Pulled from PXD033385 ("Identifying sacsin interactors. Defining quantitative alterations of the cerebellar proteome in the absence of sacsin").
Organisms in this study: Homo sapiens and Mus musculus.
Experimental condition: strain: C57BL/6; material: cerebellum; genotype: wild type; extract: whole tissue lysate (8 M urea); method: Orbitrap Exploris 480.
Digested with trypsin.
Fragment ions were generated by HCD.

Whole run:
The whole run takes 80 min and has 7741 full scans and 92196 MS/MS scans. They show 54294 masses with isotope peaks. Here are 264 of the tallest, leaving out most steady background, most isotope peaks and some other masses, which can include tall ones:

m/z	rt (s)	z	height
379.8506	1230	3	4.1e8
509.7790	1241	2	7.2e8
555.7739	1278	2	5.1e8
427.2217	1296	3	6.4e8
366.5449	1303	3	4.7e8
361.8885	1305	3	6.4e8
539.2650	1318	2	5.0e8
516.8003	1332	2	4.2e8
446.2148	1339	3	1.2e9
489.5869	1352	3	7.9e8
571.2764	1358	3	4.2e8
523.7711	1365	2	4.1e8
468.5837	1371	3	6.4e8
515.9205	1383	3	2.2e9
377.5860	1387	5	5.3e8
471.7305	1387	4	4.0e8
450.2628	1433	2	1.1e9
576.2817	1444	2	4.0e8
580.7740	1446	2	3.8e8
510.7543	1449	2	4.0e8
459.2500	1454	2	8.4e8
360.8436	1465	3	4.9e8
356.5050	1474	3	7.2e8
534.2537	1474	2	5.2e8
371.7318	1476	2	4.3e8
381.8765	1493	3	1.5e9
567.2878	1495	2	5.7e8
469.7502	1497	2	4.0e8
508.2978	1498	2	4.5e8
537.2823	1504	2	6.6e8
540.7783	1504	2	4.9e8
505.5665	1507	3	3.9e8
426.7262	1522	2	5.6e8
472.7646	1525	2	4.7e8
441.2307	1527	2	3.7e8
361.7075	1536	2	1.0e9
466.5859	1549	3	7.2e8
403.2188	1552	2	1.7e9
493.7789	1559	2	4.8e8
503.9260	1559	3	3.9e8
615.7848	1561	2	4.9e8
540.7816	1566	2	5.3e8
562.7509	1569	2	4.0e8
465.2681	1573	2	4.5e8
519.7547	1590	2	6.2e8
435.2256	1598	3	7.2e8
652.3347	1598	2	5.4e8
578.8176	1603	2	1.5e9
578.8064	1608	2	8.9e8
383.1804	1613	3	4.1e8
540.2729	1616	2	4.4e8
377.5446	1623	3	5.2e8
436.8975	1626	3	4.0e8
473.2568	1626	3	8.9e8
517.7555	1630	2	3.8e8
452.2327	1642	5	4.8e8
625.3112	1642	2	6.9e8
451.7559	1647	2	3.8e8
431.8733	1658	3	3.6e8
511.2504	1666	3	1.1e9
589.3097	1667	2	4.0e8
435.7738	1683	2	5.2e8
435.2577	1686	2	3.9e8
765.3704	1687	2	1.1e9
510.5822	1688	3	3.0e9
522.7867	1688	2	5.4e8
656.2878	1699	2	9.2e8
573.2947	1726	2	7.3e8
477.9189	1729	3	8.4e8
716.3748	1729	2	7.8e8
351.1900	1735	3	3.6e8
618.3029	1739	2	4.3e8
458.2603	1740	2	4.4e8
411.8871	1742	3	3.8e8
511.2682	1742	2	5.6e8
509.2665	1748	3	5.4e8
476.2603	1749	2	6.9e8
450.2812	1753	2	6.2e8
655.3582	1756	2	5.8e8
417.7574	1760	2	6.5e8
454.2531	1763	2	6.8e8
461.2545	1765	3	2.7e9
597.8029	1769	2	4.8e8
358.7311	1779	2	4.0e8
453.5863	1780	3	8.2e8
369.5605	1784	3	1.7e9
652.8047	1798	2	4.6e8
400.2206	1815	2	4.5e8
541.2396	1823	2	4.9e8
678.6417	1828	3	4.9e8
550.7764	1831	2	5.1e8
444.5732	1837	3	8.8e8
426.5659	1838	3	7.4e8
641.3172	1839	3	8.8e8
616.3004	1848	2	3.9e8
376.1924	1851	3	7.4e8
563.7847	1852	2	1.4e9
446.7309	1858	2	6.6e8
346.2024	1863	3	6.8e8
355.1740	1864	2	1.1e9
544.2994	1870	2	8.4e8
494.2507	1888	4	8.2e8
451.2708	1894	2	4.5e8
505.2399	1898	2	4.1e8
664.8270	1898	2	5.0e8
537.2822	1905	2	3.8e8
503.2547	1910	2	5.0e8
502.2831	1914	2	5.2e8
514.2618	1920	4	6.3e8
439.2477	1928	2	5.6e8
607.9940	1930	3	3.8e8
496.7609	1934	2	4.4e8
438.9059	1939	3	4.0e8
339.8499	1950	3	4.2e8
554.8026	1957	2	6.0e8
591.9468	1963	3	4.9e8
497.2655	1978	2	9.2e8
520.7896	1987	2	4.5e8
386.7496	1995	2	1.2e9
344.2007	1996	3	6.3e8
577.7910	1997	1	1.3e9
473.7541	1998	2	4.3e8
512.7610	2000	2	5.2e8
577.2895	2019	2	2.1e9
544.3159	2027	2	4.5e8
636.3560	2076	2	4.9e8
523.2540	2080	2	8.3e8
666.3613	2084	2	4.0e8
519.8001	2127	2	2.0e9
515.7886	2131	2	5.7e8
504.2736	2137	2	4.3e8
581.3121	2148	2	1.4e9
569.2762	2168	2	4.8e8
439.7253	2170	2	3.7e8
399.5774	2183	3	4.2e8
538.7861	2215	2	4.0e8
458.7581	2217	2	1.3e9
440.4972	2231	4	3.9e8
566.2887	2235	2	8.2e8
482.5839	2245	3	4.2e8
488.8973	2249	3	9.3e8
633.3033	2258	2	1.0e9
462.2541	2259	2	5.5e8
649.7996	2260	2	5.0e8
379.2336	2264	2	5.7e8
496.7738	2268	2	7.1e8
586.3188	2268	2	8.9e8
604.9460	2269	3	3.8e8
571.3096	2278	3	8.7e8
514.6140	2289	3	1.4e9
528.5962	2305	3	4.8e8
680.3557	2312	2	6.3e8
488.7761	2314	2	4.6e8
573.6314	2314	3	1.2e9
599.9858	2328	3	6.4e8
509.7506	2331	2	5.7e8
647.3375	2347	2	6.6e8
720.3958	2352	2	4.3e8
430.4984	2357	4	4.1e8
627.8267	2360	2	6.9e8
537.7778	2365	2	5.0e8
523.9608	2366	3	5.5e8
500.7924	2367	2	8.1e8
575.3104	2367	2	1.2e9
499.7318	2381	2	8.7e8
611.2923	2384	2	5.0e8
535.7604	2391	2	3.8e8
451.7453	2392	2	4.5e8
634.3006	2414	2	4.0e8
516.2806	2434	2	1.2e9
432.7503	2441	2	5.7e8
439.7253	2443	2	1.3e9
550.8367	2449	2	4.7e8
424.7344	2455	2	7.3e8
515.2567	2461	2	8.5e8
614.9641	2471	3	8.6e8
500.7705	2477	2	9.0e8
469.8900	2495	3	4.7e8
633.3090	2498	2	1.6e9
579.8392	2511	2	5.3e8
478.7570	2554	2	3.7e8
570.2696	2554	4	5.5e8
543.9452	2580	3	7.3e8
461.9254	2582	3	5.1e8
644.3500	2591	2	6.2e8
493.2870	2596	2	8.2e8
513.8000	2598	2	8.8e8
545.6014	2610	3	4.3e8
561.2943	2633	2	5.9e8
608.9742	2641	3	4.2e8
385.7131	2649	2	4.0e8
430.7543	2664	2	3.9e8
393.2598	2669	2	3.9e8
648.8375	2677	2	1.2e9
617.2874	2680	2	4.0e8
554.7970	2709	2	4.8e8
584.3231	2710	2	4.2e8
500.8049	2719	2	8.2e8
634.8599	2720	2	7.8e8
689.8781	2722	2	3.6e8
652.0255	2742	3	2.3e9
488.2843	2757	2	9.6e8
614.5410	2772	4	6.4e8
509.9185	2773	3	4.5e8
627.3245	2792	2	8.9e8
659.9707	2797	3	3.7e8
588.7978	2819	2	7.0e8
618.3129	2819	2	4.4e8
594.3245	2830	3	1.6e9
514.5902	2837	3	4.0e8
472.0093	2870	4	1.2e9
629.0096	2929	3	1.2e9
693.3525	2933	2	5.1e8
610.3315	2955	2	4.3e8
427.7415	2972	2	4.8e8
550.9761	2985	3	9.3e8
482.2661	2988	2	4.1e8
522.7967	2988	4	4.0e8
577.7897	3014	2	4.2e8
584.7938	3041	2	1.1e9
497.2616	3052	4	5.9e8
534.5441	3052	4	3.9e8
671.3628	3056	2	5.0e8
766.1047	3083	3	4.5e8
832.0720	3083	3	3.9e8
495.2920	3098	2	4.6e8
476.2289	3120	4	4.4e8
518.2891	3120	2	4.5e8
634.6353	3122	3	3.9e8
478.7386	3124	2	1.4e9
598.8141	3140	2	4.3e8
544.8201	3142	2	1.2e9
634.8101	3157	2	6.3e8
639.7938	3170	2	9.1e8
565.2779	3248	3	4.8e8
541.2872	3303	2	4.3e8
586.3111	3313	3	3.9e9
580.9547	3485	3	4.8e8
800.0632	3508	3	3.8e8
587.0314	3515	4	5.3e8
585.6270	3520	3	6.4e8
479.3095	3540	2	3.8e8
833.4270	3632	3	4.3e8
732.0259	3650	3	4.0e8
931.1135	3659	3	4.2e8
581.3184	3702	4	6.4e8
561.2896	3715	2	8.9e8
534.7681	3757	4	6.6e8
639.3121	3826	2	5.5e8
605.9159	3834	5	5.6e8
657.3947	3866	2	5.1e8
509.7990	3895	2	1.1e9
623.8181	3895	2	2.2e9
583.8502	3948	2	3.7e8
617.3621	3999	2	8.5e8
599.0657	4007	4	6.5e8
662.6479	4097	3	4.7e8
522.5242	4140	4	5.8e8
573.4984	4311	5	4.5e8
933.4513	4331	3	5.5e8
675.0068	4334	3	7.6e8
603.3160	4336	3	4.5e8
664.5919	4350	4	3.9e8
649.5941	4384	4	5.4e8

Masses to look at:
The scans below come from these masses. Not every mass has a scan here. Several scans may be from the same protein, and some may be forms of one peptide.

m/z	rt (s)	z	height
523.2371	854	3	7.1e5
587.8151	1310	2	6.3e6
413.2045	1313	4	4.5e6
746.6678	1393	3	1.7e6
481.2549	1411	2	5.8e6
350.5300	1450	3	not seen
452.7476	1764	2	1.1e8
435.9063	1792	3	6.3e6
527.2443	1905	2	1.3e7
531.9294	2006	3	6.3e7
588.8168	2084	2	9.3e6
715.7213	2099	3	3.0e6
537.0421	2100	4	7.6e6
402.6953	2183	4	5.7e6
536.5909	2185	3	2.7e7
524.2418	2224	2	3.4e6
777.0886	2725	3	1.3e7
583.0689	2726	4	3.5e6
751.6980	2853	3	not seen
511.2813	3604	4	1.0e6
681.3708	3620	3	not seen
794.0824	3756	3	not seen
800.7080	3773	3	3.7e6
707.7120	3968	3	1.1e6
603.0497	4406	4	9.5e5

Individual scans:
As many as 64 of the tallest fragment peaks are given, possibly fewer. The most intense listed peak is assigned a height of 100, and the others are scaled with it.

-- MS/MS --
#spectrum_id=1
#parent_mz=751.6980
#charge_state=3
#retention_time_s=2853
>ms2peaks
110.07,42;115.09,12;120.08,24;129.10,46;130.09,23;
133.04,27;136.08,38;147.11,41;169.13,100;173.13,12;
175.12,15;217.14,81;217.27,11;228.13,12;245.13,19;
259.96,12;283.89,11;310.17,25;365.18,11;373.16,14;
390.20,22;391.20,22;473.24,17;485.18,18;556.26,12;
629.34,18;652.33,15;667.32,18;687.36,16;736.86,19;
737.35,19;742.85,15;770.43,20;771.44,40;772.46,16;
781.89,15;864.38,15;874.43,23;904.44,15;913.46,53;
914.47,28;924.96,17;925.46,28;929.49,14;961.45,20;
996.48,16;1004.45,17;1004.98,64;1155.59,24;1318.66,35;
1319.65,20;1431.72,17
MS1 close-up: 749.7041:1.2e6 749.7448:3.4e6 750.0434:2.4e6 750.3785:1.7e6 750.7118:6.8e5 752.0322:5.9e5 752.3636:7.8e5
Peak annotations: 129.10: y1-H2O, 130.09: y1-NH3, 133.04: immonium C(cam), 136.08: immonium Y, 147.11: y1, 217.14: a2, 245.13: b2, 310.17: y2, 473.24: y3, 687.36: y5, 781.89: y12(2+), 874.43: y14(2+), 913.46: y7, 924.96: y15(2+), 925.46: y15(2+) iso1, 996.48: y16-NH3(2+), 1004.98: y16(2+), 1155.59: y9, 1318.66: y10, 1431.72: y11
Putative IDs:
1. LMC[Carbamidomethyl]TNAMIYNKPETIYYK - high

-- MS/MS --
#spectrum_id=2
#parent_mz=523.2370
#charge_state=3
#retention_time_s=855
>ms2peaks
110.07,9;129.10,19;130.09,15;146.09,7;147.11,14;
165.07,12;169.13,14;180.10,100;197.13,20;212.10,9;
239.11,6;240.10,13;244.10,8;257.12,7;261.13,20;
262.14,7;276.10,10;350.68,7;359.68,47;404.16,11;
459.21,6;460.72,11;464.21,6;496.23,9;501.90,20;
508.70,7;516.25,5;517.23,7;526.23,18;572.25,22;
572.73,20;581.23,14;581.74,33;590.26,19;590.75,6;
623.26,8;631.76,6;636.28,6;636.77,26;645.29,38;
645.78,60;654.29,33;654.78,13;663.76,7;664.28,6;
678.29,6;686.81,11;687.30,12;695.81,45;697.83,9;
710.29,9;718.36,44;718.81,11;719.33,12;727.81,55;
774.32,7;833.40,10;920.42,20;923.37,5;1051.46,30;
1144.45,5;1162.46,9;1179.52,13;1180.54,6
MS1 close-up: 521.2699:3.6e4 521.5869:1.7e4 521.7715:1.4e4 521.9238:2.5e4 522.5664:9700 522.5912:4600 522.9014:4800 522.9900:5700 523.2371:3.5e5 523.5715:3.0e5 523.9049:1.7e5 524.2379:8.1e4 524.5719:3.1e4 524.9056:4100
Peak annotations: 110.07: immonium H, 129.10: y1-H2O, 130.09: y1-NH3, 147.11: y1, 197.13: b2-CH4SO, 257.12: int(QQ), 261.13: b2, 262.14: y2, 276.10: int(M[Oxidation]Q), 350.68: y5-H2O(2+), 359.68: y5(2+), 404.16: int(M[Oxidation]QQ), 460.72: y7(2+), 501.90: precursor-CH4SO(3+), 517.23: b4, 526.23: y8(2+), 572.25: b9(2+), 581.74: y9-NH3(2+), 590.26: y9(2+), 645.29: y10-H2O(2+), 645.78: y10-NH3(2+), 654.29: y10(2+), 695.81: y11-CH4SO(2+), 718.36: y5, 718.81: y11-H2O(2+), 727.81: y11(2+), 833.40: y6, 920.42: y7, 1051.46: y8, 1179.52: y9
Putative IDs:
1. IM[Oxidation]QQMSDHRYDK - high

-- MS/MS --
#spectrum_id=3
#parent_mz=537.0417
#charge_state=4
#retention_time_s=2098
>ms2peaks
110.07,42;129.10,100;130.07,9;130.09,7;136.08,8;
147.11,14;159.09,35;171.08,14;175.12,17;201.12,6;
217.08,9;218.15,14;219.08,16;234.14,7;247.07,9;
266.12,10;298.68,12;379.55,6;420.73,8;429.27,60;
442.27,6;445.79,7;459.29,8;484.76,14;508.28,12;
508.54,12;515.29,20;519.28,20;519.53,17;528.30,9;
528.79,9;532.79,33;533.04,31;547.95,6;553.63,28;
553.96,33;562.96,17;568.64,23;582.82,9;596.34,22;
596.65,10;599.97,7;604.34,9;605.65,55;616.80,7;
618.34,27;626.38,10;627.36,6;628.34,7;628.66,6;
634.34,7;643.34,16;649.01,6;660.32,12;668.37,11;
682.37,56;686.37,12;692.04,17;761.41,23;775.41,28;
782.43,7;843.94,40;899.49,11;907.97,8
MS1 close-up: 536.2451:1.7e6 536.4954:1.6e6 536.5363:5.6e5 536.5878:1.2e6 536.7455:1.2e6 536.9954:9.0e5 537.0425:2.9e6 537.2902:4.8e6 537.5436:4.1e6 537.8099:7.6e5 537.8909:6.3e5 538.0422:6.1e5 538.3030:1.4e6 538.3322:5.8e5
Peak annotations: 110.07: immonium H, 159.09: immonium W, 201.12: y2-NH3, 218.15: y2, 219.08: a2, 247.07: b2, 266.12: int(HQ), 298.68: y5(2+), 420.73: b7(2+), 442.27: y4-NH3, 459.29: y4, 484.76: b8(2+), 508.28: y17(4+), 508.54: y17(4+) iso1, 532.79: precursor-NH3(4+), 533.04: precursor-NH3(4+) iso1, 562.96: b14(3+), 582.82: b10(2+), 605.65: b15(3+), 618.34: b11(2+), 643.34: b16(3+), 682.37: b12(2+), 775.41: b13(2+), 782.43: y6, 843.94: b14(2+), 907.97: b15(2+)
Putative IDs:
1. DMIARPRQPVAQWHQLKA - high

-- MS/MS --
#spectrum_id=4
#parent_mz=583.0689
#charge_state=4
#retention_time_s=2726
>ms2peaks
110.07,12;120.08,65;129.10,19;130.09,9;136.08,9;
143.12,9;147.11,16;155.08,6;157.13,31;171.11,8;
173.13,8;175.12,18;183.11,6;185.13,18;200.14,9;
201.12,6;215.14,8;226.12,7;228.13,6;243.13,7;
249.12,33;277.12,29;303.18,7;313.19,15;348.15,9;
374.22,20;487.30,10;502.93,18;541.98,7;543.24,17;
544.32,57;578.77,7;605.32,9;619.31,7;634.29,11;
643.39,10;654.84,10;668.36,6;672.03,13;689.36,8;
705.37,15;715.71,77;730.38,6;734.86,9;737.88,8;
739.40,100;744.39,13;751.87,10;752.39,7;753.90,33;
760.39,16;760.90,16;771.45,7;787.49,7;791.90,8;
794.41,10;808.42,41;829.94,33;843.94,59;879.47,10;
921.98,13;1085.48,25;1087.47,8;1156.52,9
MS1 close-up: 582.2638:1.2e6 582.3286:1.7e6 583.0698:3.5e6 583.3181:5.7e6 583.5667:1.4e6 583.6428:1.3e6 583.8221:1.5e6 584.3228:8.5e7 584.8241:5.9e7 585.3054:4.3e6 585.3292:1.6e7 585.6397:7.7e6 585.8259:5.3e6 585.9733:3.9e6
Peak annotations: 120.08: immonium F, 143.12: int(VA-CO), 157.13: a2, 171.11: int(VA), 173.13: int(TV-CO), 175.12: y1, 183.11: int(TV-H2O), 185.13: b2, 201.12: int(TV), 228.13: int(GAV), 303.18: y2, 313.19: int(LAQ), 374.22: y3, 487.30: y4, 541.98: y16(3+), 544.32: y5, 643.39: y6, 672.03: y20(3+), 715.71: y21(3+), 739.40: y22(3+), 744.39: b14(2+), 771.45: y8, 808.42: b16(2+), 843.94: b17(2+), 921.98: b19(2+)
Putative IDs:
1. IAMGAFDRTRPTVAAGAVGLAQR - high

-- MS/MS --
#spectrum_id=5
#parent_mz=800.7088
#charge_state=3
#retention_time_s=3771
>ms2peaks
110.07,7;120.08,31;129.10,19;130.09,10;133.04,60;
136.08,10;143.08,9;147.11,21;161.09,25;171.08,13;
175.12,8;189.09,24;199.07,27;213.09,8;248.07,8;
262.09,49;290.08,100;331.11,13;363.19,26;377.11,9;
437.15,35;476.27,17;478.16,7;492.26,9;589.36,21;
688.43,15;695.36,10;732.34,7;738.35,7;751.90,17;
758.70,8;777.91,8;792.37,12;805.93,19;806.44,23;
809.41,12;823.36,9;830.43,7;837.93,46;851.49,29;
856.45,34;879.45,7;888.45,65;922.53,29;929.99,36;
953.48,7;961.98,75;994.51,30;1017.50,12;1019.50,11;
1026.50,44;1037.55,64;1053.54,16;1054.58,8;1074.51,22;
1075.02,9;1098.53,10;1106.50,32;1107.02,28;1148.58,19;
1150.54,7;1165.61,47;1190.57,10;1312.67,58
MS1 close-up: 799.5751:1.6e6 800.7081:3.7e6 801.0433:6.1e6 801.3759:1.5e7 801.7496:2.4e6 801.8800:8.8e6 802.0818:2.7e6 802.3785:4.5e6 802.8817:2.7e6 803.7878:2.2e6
Peak annotations: 120.08: immonium F, 133.04: immonium C(cam), 161.09: a2, 171.08: b2-H2O, 175.12: y1, 189.09: b2, 331.11: b3-H2O, 377.11: int(SC[Carbamidomethyl]E), 478.16: b4, 492.26: y4, 695.36: y12(2+), 751.90: y13(2+), 805.93: y15-CH4SO(2+), 806.44: y15-CH4SO(2+) iso1, 809.41: y14(2+), 823.36: y7, 837.93: y15(2+), 856.45: y16-CH4SO(2+), 879.45: y16-H2O(2+), 888.45: y16(2+), 929.99: y17-CH4SO(2+), 953.48: y17-NH3(2+), 961.98: y17(2+), 994.51: y18-CH4SO(2+), 1017.50: y18-H2O(2+), 1019.50: y9, 1026.50: y18(2+), 1106.50: b10-H2O
Putative IDs:
1. TSC[Carbamidomethyl]EFTGDILRTPVSEDM[Oxidation]LGR - high
Further peaks fit a co-eluting peptide: C[Carbamidomethyl]EFQDAYVLLSEK [z=2] - 147.11: y1, 290.08: b2, 363.19: y3, 437.15: b3, 476.27: y4, 589.36: y5, 688.43: y6, 851.49: y7, 1037.55: y9, 1165.61: y10, 1312.67: y11

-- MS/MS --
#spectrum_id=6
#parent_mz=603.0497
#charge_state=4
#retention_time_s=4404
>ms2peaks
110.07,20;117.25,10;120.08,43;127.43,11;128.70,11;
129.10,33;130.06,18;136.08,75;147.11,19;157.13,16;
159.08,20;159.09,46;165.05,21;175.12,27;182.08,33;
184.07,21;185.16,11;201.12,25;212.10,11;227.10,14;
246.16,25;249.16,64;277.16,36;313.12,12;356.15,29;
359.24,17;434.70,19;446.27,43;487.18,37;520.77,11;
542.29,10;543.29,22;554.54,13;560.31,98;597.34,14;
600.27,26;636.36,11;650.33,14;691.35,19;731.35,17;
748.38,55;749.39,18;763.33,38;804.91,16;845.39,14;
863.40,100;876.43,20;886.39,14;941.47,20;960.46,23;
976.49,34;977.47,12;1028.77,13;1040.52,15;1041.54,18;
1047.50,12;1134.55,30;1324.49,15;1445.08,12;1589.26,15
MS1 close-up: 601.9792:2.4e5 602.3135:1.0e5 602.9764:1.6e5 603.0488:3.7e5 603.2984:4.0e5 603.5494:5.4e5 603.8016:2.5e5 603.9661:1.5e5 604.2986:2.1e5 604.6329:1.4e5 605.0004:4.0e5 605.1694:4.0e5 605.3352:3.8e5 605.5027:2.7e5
Peak annotations: 136.08: immonium Y, 159.08: int(TG), 175.12: y1, 201.12: int(IS), 227.10: int(PE), 246.16: y2, 249.16: a2, 277.16: b2, 356.15: int(PEE), 359.24: y3, 446.27: y4, 487.18: int(PEEM), 543.29: y5-NH3, 560.31: y5, 600.27: int(PEEMI), 691.35: y6, 731.35: y7-NH3, 748.38: y7, 763.33: b6, 845.39: y8-H2O, 863.40: y8, 976.49: y9, 1134.55: y11
Putative IDs:
1. IYPEEMIQTGISAIDGMNSIAR - high

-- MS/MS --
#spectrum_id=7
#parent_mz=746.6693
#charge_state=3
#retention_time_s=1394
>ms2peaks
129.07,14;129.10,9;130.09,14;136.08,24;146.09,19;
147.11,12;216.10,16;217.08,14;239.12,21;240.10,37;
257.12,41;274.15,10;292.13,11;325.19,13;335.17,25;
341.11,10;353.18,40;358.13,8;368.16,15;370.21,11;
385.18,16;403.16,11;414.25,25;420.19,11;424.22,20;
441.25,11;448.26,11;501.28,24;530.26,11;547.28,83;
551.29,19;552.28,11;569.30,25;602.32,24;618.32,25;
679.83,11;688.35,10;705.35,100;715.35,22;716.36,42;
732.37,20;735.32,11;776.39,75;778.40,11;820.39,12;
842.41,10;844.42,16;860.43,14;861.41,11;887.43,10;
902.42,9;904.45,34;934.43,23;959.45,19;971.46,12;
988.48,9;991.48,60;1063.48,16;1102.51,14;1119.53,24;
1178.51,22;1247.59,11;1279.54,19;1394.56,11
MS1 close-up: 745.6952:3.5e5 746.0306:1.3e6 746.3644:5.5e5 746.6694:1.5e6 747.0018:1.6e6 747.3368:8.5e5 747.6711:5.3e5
Peak annotations: 129.10: y1-H2O, 130.09: y1-NH3, 147.11: y1, 335.17: y3, 353.18: y6(2+), 358.13: int(NQD), 414.25: b4, 448.26: y4, 501.28: b5, 602.32: b6, 705.35: y6, 716.36: b7, 820.39: y7, 844.42: b8, 934.43: y8, 959.45: b9, 1063.48: y9, 1178.51: y10, 1279.54: y11, 1394.56: y12
Putative IDs:
1. RASVSTNQDTDENDQELGMK - high

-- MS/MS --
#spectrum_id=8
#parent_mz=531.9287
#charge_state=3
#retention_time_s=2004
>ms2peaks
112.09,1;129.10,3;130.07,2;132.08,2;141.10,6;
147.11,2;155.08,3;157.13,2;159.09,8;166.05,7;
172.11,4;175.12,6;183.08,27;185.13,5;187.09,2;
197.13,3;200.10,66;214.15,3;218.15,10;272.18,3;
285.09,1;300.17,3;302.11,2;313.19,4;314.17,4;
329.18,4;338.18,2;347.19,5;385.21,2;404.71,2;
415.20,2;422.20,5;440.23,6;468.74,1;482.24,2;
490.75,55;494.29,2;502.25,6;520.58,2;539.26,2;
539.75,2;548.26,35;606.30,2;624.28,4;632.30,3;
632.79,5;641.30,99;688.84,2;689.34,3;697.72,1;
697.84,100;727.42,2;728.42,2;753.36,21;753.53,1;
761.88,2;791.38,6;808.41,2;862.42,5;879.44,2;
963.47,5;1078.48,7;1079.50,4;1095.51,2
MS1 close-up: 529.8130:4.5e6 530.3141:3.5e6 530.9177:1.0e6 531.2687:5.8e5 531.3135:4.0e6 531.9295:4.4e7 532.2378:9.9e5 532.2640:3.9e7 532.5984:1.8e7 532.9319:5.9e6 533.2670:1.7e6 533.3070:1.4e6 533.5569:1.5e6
Peak annotations: 112.09: immonium R-NH3, 159.09: immonium W, 172.11: a2, 175.12: y1, 183.08: b2-NH3, 200.10: b2, 272.18: int(IW-CO), 300.17: int(IW), 302.11: int(WD), 313.19: b3, 338.18: y2, 404.71: y6(2+), 415.20: int(IWD), 440.23: y7(2+), 482.24: b4-NH3, 490.75: y8(2+), 494.29: y3, 539.26: y9-H2O(2+), 539.75: y9-NH3(2+), 548.26: y9(2+), 606.30: y4-NH3, 632.30: y10-H2O(2+), 632.79: y10-NH3(2+), 641.30: y10(2+), 688.84: y11-H2O(2+), 689.34: y11-NH3(2+), 697.84: y11(2+), 753.36: y12-NH3(2+), 761.88: y12(2+), 791.38: y6-NH3, 808.41: y6, 862.42: y7-NH3, 879.44: y7, 963.47: y8-NH3, 1078.48: y9-NH3, 1095.51: y9
Putative IDs:
1. AQIWDTAGQERYR - high

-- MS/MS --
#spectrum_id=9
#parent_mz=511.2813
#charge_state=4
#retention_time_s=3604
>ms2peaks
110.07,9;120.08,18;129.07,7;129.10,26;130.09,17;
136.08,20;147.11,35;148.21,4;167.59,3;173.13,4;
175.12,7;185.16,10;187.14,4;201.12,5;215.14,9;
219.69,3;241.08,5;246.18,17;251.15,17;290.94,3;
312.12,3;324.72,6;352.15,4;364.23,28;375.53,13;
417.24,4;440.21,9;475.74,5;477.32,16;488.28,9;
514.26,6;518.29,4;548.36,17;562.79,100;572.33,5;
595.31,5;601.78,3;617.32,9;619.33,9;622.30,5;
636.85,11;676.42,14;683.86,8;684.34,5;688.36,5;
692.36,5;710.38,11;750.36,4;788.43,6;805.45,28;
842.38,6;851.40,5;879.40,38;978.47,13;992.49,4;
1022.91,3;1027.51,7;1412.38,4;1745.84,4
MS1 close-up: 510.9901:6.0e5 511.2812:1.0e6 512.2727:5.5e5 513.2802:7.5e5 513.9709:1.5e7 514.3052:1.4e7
Peak annotations: 110.07: immonium H, 120.08: immonium F, 129.10: y1-H2O, 130.09: y1-NH3, 147.11: y1, 246.18: y2, 251.15: b2, 364.23: b3, 375.53: y9(3+), 477.32: b4, 514.26: y8(2+), 548.36: b5, 562.79: y9(2+), 619.33: y10(2+), 676.42: b6, 683.86: y11(2+), 788.43: b7-NH3, 805.45: b7, 1027.51: y8
Putative IDs:
1. LHLIAQELPFDRFSEVK - high

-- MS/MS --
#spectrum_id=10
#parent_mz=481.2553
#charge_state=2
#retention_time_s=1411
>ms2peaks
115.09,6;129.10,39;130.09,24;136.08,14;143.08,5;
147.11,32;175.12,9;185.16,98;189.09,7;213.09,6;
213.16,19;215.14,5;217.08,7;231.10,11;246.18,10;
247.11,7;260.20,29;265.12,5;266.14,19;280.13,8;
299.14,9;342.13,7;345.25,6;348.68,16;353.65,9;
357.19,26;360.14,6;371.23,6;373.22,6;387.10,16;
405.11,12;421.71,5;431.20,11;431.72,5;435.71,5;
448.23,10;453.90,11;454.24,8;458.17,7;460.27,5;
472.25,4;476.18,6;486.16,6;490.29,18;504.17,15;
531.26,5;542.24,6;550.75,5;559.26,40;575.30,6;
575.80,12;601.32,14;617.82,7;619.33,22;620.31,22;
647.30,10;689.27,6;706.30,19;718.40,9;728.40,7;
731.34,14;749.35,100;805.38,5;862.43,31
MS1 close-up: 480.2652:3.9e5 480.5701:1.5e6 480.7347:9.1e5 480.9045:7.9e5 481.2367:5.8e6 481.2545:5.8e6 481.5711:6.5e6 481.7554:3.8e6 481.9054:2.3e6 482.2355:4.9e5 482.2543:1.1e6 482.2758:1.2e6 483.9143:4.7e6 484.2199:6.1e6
Peak annotations: 129.10: y1-H2O, 130.09: y1-NH3, 147.11: y1, 185.16: a2, 213.16: b2, 246.18: y2, 345.25: y3, 387.10: int(EC[Carbamidomethyl]D-H2O), 405.11: int(EC[Carbamidomethyl]D), 431.72: y7(2+), 460.27: y4, 472.25: precursor-H2O(2+), 504.17: int(EC[Carbamidomethyl]DV), 620.31: y5, 731.34: y6-H2O, 749.35: y6, 862.43: y7
Putative IDs:
1. VIEC[Carbamidomethyl]DVVK - high

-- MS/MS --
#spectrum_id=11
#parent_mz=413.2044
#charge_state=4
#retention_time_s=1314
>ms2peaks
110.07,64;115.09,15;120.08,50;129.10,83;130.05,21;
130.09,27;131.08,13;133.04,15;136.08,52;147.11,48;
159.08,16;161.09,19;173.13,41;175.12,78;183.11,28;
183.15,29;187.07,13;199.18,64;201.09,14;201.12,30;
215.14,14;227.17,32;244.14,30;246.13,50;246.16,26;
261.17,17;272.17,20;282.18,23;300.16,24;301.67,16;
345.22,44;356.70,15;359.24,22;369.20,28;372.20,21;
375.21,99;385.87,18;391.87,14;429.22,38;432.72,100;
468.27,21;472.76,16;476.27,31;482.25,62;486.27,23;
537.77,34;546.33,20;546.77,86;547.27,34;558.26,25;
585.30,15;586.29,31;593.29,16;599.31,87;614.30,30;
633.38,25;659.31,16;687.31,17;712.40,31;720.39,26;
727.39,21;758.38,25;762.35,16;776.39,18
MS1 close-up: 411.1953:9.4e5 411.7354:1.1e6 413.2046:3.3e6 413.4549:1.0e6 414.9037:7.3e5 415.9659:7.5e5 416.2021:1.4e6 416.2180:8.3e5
Peak annotations: 120.08: immonium F, 175.12: y1, 244.14: b2, 301.67: y5(2+), 372.20: b3, 429.22: b4, 432.72: y7(2+), 482.25: y8(2+), 537.77: y9-H2O(2+), 546.77: y9(2+), 558.26: b5, 659.31: a6, 687.31: b6
Putative IDs:
1. RSQGEEVDFARAER - high

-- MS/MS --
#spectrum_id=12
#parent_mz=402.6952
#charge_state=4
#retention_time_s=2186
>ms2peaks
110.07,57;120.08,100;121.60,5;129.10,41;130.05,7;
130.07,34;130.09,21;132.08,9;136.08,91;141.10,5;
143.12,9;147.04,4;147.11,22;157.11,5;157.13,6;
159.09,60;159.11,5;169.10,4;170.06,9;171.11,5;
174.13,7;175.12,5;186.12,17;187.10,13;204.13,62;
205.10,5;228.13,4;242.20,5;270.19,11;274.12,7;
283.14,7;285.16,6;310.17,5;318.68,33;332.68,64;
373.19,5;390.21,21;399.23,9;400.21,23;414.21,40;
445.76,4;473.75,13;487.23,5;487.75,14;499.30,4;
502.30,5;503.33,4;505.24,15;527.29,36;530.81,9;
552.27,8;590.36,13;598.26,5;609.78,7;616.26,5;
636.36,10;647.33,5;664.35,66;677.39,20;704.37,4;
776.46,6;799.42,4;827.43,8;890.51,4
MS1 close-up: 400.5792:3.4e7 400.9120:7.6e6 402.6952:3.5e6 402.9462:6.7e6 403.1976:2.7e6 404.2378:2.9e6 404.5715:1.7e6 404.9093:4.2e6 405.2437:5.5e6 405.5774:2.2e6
Peak annotations: 110.07: immonium H, 120.08: immonium F, 129.10: y1-H2O, 130.09: y1-NH3, 136.08: immonium Y, 147.11: y1, 159.09: immonium W, 186.12: y2-H2O, 187.10: y3-NH3(2+), 204.13: y2, 242.20: a2, 270.19: b2, 332.68: b5(2+), 373.19: y3-NH3, 390.21: y3, 399.23: b3, 414.21: b6(2+), 487.23: y4-H2O, 487.75: b7(2+), 499.30: a4, 505.24: y4, 527.29: b4, 552.27: b8(2+), 609.78: b9(2+), 636.36: a5, 647.33: b5-NH3, 664.35: b5
Putative IDs:
1. RIEQHYFEDWGK - high
Further peaks fit a co-eluting peptide: FGLNVSSISRK [z=3] - 205.10: b2, 503.33: y4, 590.36: y5, 677.39: y6, 776.46: y7

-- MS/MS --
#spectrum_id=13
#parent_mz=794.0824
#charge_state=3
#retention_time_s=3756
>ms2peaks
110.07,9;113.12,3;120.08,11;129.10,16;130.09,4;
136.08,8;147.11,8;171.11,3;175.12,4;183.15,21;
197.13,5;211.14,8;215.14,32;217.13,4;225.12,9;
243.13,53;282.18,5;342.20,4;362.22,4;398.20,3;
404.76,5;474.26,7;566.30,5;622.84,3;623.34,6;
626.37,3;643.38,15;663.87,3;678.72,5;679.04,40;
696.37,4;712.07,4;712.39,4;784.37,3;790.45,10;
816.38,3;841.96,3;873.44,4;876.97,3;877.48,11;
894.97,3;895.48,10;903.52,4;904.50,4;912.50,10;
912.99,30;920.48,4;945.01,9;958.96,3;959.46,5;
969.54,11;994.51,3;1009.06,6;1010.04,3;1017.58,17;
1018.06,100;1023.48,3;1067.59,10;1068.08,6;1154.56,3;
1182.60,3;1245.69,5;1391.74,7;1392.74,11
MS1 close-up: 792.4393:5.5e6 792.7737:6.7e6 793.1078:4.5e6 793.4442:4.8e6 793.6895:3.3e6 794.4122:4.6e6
Peak annotations: 120.08: immonium F, 129.10: y1-H2O, 130.09: y1-NH3, 147.11: y1, 362.22: b6(2+), 474.26: y4, 626.37: b5, 920.48: y8, 945.01: b16-H2O(2+), 1154.56: y10
Putative IDs:
1. KRNLNPIFNESFAFDIPTEK - fairly high

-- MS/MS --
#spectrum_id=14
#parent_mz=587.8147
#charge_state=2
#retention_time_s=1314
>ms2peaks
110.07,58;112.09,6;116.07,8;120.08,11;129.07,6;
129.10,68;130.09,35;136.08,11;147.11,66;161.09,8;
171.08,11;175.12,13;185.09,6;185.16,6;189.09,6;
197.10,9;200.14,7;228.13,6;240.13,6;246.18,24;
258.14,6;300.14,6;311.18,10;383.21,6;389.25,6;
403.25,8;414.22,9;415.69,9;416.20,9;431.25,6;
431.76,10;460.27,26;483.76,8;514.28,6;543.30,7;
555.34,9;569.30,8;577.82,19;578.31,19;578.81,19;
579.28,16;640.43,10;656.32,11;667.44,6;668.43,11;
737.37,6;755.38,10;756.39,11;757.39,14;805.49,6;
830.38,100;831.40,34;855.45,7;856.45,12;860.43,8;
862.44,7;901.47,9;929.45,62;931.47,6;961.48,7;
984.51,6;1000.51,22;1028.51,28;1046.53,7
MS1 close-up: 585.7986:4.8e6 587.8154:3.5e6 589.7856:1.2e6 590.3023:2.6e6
Compared with scan 10, the neutral mass is about 213.12 Da heavier. Recurring here: that scan's y1, y2, y4 and y7.
Peak annotations: 112.09: immonium R-NH3, 129.10: y1-H2O, 130.09: y1-NH3, 147.11: y1, 197.10: b2-NH3, 246.18: y2, 415.69: b7(2+), 460.27: y4, 555.34: b5, 578.81: precursor-H2O(2+), 830.38: b7, 862.44: y7, 929.45: b8, 1028.51: b9
Putative IDs:
1. GRVIEC[Carbamidomethyl]DVVK - high

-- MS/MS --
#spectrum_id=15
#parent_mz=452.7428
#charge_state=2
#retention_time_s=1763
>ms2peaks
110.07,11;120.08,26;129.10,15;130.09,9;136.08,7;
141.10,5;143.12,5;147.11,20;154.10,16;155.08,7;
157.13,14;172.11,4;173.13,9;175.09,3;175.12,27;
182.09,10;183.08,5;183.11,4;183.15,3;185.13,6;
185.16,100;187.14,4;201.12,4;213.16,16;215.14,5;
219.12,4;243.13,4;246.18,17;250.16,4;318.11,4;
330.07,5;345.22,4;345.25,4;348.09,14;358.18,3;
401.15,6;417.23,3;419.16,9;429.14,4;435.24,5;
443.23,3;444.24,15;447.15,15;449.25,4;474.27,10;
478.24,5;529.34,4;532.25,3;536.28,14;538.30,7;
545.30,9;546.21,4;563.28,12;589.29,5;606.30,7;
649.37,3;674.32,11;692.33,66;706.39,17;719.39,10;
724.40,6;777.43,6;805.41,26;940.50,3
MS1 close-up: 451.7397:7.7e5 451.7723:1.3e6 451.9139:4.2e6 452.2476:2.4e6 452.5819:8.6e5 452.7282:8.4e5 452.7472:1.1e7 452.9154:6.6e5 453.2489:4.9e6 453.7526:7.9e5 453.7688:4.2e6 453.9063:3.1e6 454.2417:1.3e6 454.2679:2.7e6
Against scan 10, the neutral mass is about 57.02 Da lighter. Shared peaks include scan 10's b2, y1, y2 and y3. Moved by the same mass: scan 10's y5 to 563.28, y6 to 692.33, y7 to 805.41.
Peak annotations: 129.10: y1-H2O, 130.09: y1-NH3, 147.11: y1, 185.16: a2, 213.16: b2, 215.14: int(IE-CO), 243.13: int(IE), 246.18: y2, 318.11: int(CDV), 330.07: int(ECD-H2O), 345.25: y3, 348.09: int(ECD), 447.15: int(ECDV), 563.28: y5, 674.32: y6-H2O, 692.33: y6, 805.41: y7
Putative IDs:
1. VIECDVVK - high

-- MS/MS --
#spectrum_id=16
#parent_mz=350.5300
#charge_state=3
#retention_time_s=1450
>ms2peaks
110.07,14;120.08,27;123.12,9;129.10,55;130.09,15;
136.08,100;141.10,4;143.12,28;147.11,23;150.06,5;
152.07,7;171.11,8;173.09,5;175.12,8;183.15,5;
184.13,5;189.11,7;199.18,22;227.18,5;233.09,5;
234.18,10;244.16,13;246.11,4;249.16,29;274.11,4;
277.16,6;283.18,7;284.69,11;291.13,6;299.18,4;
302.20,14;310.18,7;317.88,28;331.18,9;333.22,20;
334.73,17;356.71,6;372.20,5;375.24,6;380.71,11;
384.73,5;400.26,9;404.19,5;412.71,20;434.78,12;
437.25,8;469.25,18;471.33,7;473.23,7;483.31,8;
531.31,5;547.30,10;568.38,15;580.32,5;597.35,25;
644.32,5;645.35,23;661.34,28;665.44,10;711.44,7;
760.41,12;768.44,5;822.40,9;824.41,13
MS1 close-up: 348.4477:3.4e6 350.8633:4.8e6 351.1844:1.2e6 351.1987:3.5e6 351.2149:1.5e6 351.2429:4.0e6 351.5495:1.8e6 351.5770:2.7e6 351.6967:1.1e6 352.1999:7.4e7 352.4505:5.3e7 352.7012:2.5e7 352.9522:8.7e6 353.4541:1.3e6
Peak annotations: 110.07: immonium H, 120.08: immonium F, 129.10: y1-H2O, 130.09: y1-NH3, 136.08: immonium Y, 147.11: y1, 277.16: y4-NH3(2+), 310.18: y2
Putative IDs:
1. HKVDLFYK - very low

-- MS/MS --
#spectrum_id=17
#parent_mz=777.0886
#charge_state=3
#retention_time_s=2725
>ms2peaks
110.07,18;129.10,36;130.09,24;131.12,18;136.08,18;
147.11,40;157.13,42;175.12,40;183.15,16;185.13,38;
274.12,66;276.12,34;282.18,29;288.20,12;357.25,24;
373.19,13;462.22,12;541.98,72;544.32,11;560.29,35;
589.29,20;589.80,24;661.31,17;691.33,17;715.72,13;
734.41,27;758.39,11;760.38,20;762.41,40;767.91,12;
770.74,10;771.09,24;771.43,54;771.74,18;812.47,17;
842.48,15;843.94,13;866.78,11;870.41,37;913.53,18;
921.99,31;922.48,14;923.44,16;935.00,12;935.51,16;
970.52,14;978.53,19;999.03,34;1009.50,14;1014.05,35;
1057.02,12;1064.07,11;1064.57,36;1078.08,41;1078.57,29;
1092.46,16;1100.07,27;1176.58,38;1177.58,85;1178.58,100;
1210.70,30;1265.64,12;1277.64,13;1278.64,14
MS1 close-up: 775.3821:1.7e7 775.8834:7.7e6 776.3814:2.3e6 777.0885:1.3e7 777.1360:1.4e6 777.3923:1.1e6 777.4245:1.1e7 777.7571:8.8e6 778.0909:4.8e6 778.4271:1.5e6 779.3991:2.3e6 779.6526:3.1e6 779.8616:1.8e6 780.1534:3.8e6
Same neutral mass as scan 4, at another charge and at about the same time. Recurring here: scan 4's b2, b17(2+), b19(2+), y1, y5 and y21(3+).
Peak annotations: 157.13: a2, 175.12: y1, 185.13: b2, 373.19: b4, 544.32: y5, 560.29: b10(2+), 715.72: y21(3+), 771.09: precursor-H2O(3+), 771.43: precursor-H2O(3+) iso1, 812.47: y16(2+), 842.48: y9, 843.94: b17(2+), 913.53: y10, 921.99: b19(2+), 935.00: y18-NH3(2+), 935.51: y18-NH3(2+) iso1, 970.52: y19-NH3(2+), 978.53: b20(2+), 999.03: y20-NH3(2+), 1014.05: b21(2+), 1064.07: y21-H2O(2+), 1078.08: b22(2+), 1100.07: y22-NH3(2+), 1210.70: y13
Putative IDs:
1. IAMGAFDRTRPTVAAGAVGLAQR - high

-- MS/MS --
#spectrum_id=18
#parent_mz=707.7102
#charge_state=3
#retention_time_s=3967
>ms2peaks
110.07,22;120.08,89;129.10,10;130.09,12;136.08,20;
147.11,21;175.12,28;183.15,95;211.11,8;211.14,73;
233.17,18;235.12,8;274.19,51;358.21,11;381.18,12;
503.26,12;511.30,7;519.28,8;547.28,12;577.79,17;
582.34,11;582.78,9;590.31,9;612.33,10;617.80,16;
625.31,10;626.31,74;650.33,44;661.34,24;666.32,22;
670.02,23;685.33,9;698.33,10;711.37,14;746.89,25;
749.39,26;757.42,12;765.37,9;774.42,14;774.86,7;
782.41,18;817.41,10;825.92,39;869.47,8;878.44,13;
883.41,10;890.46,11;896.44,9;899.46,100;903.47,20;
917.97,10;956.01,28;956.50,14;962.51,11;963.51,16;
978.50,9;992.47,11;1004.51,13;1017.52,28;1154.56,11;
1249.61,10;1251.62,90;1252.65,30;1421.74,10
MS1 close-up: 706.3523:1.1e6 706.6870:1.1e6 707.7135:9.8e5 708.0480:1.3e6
Peak annotations: 110.07: immonium H, 120.08: immonium F, 175.12: y1, 183.15: a2, 211.14: b2, 235.12: int(PH), 358.21: int(PIF), 577.79: y10(2+), 590.31: y5, 617.80: y11-NH3(2+), 626.31: y11(2+), 661.34: y6, 670.02: y19(3+), 711.37: y13(2+), 746.89: y14(2+), 757.42: b8, 774.42: y7, 782.41: y15(2+), 817.41: y16-NH3(2+), 825.92: y16(2+), 890.46: y17-H2O(2+), 899.46: y17(2+), 903.47: y8, 956.01: y18(2+), 1004.51: y19(2+), 1017.52: y9, 1154.56: y10, 1251.62: y11, 1421.74: y13
Putative IDs:
1. IPIFSAAGLPHNEIAAQICR - high

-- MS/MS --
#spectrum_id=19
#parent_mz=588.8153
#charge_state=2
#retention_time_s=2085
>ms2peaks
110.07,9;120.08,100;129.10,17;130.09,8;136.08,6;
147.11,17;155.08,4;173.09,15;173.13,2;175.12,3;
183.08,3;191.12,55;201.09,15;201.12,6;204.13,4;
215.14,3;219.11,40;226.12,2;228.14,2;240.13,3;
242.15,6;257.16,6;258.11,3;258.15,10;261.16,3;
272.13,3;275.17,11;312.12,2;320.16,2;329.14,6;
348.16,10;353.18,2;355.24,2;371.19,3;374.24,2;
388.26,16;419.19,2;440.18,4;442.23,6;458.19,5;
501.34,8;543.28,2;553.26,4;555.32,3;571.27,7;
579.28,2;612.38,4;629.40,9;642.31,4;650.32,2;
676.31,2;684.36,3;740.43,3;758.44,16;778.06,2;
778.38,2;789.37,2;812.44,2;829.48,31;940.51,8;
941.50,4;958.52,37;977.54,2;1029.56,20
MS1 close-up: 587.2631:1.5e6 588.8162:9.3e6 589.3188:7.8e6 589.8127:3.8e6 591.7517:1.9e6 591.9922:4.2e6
Peak annotations: 120.08: immonium F, 129.10: y1-H2O, 130.09: y1-NH3, 147.11: y1, 173.09: int(AE-CO), 183.08: int(AE-H2O), 191.12: a2, 201.09: int(AE), 219.11: b2, 242.15: int(QI), 257.16: y2-H2O, 258.11: int(EQ), 258.15: y2-NH3, 272.13: int(AEA), 275.17: y2, 320.16: a3, 329.14: int(AEQ), 348.16: b3, 353.18: int(EQI-H2O), 355.24: int(QII), 371.19: int(EQI), 388.26: y3, 419.19: b4, 442.23: int(AEQI), 458.19: int(EAEQ), 501.34: y4, 629.40: y5, 740.43: y6-H2O, 758.44: y6, 789.37: b7, 829.48: y7, 940.51: y8-H2O, 941.50: y8-NH3, 958.52: y8, 1029.56: y9
Putative IDs:
1. FAEAEQIIQK - high

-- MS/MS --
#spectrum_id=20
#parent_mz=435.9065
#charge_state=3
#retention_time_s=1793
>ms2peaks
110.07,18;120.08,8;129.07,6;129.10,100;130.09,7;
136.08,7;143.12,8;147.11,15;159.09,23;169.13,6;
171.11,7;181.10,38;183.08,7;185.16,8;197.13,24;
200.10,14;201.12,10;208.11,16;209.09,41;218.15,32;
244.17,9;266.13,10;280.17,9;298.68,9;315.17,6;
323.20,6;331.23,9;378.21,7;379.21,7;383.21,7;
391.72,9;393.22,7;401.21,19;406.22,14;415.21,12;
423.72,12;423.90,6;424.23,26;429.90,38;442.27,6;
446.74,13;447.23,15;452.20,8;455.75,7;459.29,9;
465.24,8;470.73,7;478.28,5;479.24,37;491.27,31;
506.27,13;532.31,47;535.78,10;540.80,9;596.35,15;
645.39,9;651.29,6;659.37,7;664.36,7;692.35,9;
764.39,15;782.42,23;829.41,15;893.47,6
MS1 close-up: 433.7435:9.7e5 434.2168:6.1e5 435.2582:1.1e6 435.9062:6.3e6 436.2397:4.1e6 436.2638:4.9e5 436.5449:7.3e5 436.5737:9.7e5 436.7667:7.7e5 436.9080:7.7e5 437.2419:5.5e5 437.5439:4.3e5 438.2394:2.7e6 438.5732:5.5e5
Relative to scan 3, the neutral mass is about 839.44 Da lighter. The peaks in common include that scan's y2, y4, y5(2+) and y6.
Peak annotations: 110.07: immonium H, 143.12: int(VA-CO), 159.09: immonium W, 169.13: int(PV-CO), 171.11: int(VA), 197.13: int(PV), 200.10: int(AQ), 201.12: y2-NH3, 208.11: b2-H2O, 209.09: b2-NH3, 218.15: y2, 266.13: int(HQ), 298.68: y5(2+), 331.23: y3, 378.21: b4-H2O, 379.21: int(HQL), 383.21: y6-NH3(2+), 391.72: y6(2+), 415.21: b7-H2O(2+), 429.90: precursor-H2O(3+), 442.27: y4-NH3, 447.23: y7-NH3(2+), 452.20: int(QWH), 455.75: y7(2+), 459.29: y4, 479.24: b8-H2O(2+), 491.27: y8(2+), 506.27: b5-H2O, 535.78: b9-H2O(2+), 540.80: y9(2+), 596.35: y5, 692.35: b6-H2O, 782.42: y6, 829.41: b7-H2O
Putative IDs:
1. QPVAQWHQLKA - high

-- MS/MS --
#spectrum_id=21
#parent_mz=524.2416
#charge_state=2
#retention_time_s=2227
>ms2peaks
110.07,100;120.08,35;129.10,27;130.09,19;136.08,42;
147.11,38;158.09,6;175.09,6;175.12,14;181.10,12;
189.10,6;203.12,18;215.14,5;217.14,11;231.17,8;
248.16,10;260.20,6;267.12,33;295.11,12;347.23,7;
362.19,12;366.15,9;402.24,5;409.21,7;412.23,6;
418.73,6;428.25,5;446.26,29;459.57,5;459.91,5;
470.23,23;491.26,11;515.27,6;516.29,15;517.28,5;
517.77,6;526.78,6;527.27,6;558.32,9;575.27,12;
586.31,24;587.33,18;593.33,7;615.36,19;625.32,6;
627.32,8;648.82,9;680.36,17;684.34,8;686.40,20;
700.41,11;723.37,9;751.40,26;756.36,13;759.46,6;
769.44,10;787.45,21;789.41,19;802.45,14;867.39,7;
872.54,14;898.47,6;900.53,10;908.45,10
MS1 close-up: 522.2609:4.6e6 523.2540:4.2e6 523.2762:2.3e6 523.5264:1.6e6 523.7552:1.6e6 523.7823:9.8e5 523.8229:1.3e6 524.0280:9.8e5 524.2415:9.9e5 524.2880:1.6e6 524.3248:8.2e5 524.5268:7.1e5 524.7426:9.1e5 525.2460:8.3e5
Peak annotations: 120.08: immonium F, 129.10: y1-H2O, 130.09: y1-NH3, 136.08: immonium Y, 147.11: y1, 409.21: y3, 627.32: y5, 756.36: y6, 867.39: y7-NH3
Putative IDs:
1. YQEAFFDK - high
Further peaks fit a co-eluting peptide: M[Oxidation]FASFPTTK [z=2] - 248.16: y2, 295.11: b2, 366.15: b3, 446.26: y4, 593.33: y5, 680.36: y6, 751.40: y7, 898.47: y8

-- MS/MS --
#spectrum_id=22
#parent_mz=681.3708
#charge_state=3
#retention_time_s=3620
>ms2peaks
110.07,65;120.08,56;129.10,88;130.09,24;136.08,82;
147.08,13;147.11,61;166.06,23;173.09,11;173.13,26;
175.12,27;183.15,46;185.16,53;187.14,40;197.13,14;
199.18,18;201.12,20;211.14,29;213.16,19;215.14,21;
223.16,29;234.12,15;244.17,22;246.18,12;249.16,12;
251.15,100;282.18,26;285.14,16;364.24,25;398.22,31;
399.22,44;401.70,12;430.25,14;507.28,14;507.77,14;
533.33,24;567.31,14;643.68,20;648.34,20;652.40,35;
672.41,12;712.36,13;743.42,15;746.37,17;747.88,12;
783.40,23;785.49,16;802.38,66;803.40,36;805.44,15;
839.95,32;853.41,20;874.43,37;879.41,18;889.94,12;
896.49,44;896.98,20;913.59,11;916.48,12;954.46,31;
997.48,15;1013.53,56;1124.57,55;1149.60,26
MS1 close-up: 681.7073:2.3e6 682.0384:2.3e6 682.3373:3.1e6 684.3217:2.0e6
The same neutral mass as scan 9, at another charge and at about the same time. The peaks in common include that scan's b2, b3, y1 and y2.
Peak annotations: 110.07: immonium H, 120.08: immonium F, 129.10: y1-H2O, 130.09: y1-NH3, 147.11: y1, 223.16: a2, 246.18: y2, 251.15: b2, 364.24: b3, 643.68: y16(3+), 747.88: y12(2+), 783.40: y13(2+), 839.95: y14(2+), 896.49: y15(2+), 1124.57: y9
Putative IDs:
1. LHLIAQELPFDRFSEVK - fairly high

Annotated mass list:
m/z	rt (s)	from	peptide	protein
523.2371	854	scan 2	IM[Oxidation]QQMSDHRYDK	Ddah1
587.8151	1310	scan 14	GRVIEC[Carbamidomethyl]DVVK	Rbm14
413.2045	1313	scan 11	RSQGEEVDFARAER	Ddah1
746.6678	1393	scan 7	RASVSTNQDTDENDQELGMK	Tnks1bp1
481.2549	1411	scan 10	VIEC[Carbamidomethyl]DVVK	Rbm14
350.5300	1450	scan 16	HKVDLFYK (only a guess)	Dock3, if the peptide is right
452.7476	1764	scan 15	VIECDVVK	Rbm14
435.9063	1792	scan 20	QPVAQWHQLKA	Syt7
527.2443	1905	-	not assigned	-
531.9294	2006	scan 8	AQIWDTAGQERYR	Rab11b (or a close relative)
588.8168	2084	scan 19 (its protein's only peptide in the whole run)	FAEAEQIIQK	Slc22a4 (rests on one peptide)
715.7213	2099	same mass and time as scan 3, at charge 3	DMIARPRQPVAQWHQLKA	Syt7
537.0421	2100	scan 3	DMIARPRQPVAQWHQLKA	Syt7
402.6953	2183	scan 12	RIEQHYFEDWGK	Mtx2
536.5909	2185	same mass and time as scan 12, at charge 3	RIEQHYFEDWGK	Mtx2
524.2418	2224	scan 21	YQEAFFDK	Dock3
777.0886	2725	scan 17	IAMGAFDRTRPTVAAGAVGLAQR	Acadm
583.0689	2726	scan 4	IAMGAFDRTRPTVAAGAVGLAQR	Acadm
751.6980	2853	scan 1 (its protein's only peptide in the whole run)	LMC[Carbamidomethyl]TNAMIYNKPETIYYK	Brd7 (rests on one peptide)
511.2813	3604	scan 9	LHLIAQELPFDRFSEVK	Exoc5
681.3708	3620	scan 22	LHLIAQELPFDRFSEVK	Exoc5
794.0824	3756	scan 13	KRNLNPIFNESFAFDIPTEK	Syt7
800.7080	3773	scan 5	TSC[Carbamidomethyl]EFTGDILRTPVSEDM[Oxidation]LGR	Atp6v1b2
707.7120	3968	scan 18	IPIFSAAGLPHNEIAAQICR	Atp6v1b2 (or a close relative)
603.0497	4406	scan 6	IYPEEMIQTGISAIDGMNSIAR	Atp6v1b2

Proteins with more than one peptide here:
- Scans 2 and 11: 2 peptides of N(G),N(G)-dimethylarginine dimethylaminohydrolase 1 (Ddah1, Q9CWS0). These scans cover residues 32-45 and 200-211 of its 285 residues.
- Scans 3, 13 and 20: 3 peptides of Synaptotagmin-7 (Syt7, Q9R0N7). These scans cover residues 326-345 and 386-403 of its 403 residues.
- Scans 5, 6 and 18: 3 peptides of V-type proton ATPase subunit B, brain isoform (Atp6v1b2, P62814). These scans cover residues 110-130, 164-185 and 189-208 of its 511 residues. 1 of the peptides could also come from a close relative.
- Scans 10, 14 and 15: 2 peptides of RNA-binding protein 14 (Rbm14, Q8C2Q3). These scans cover residues 103-112 of its 669 residues.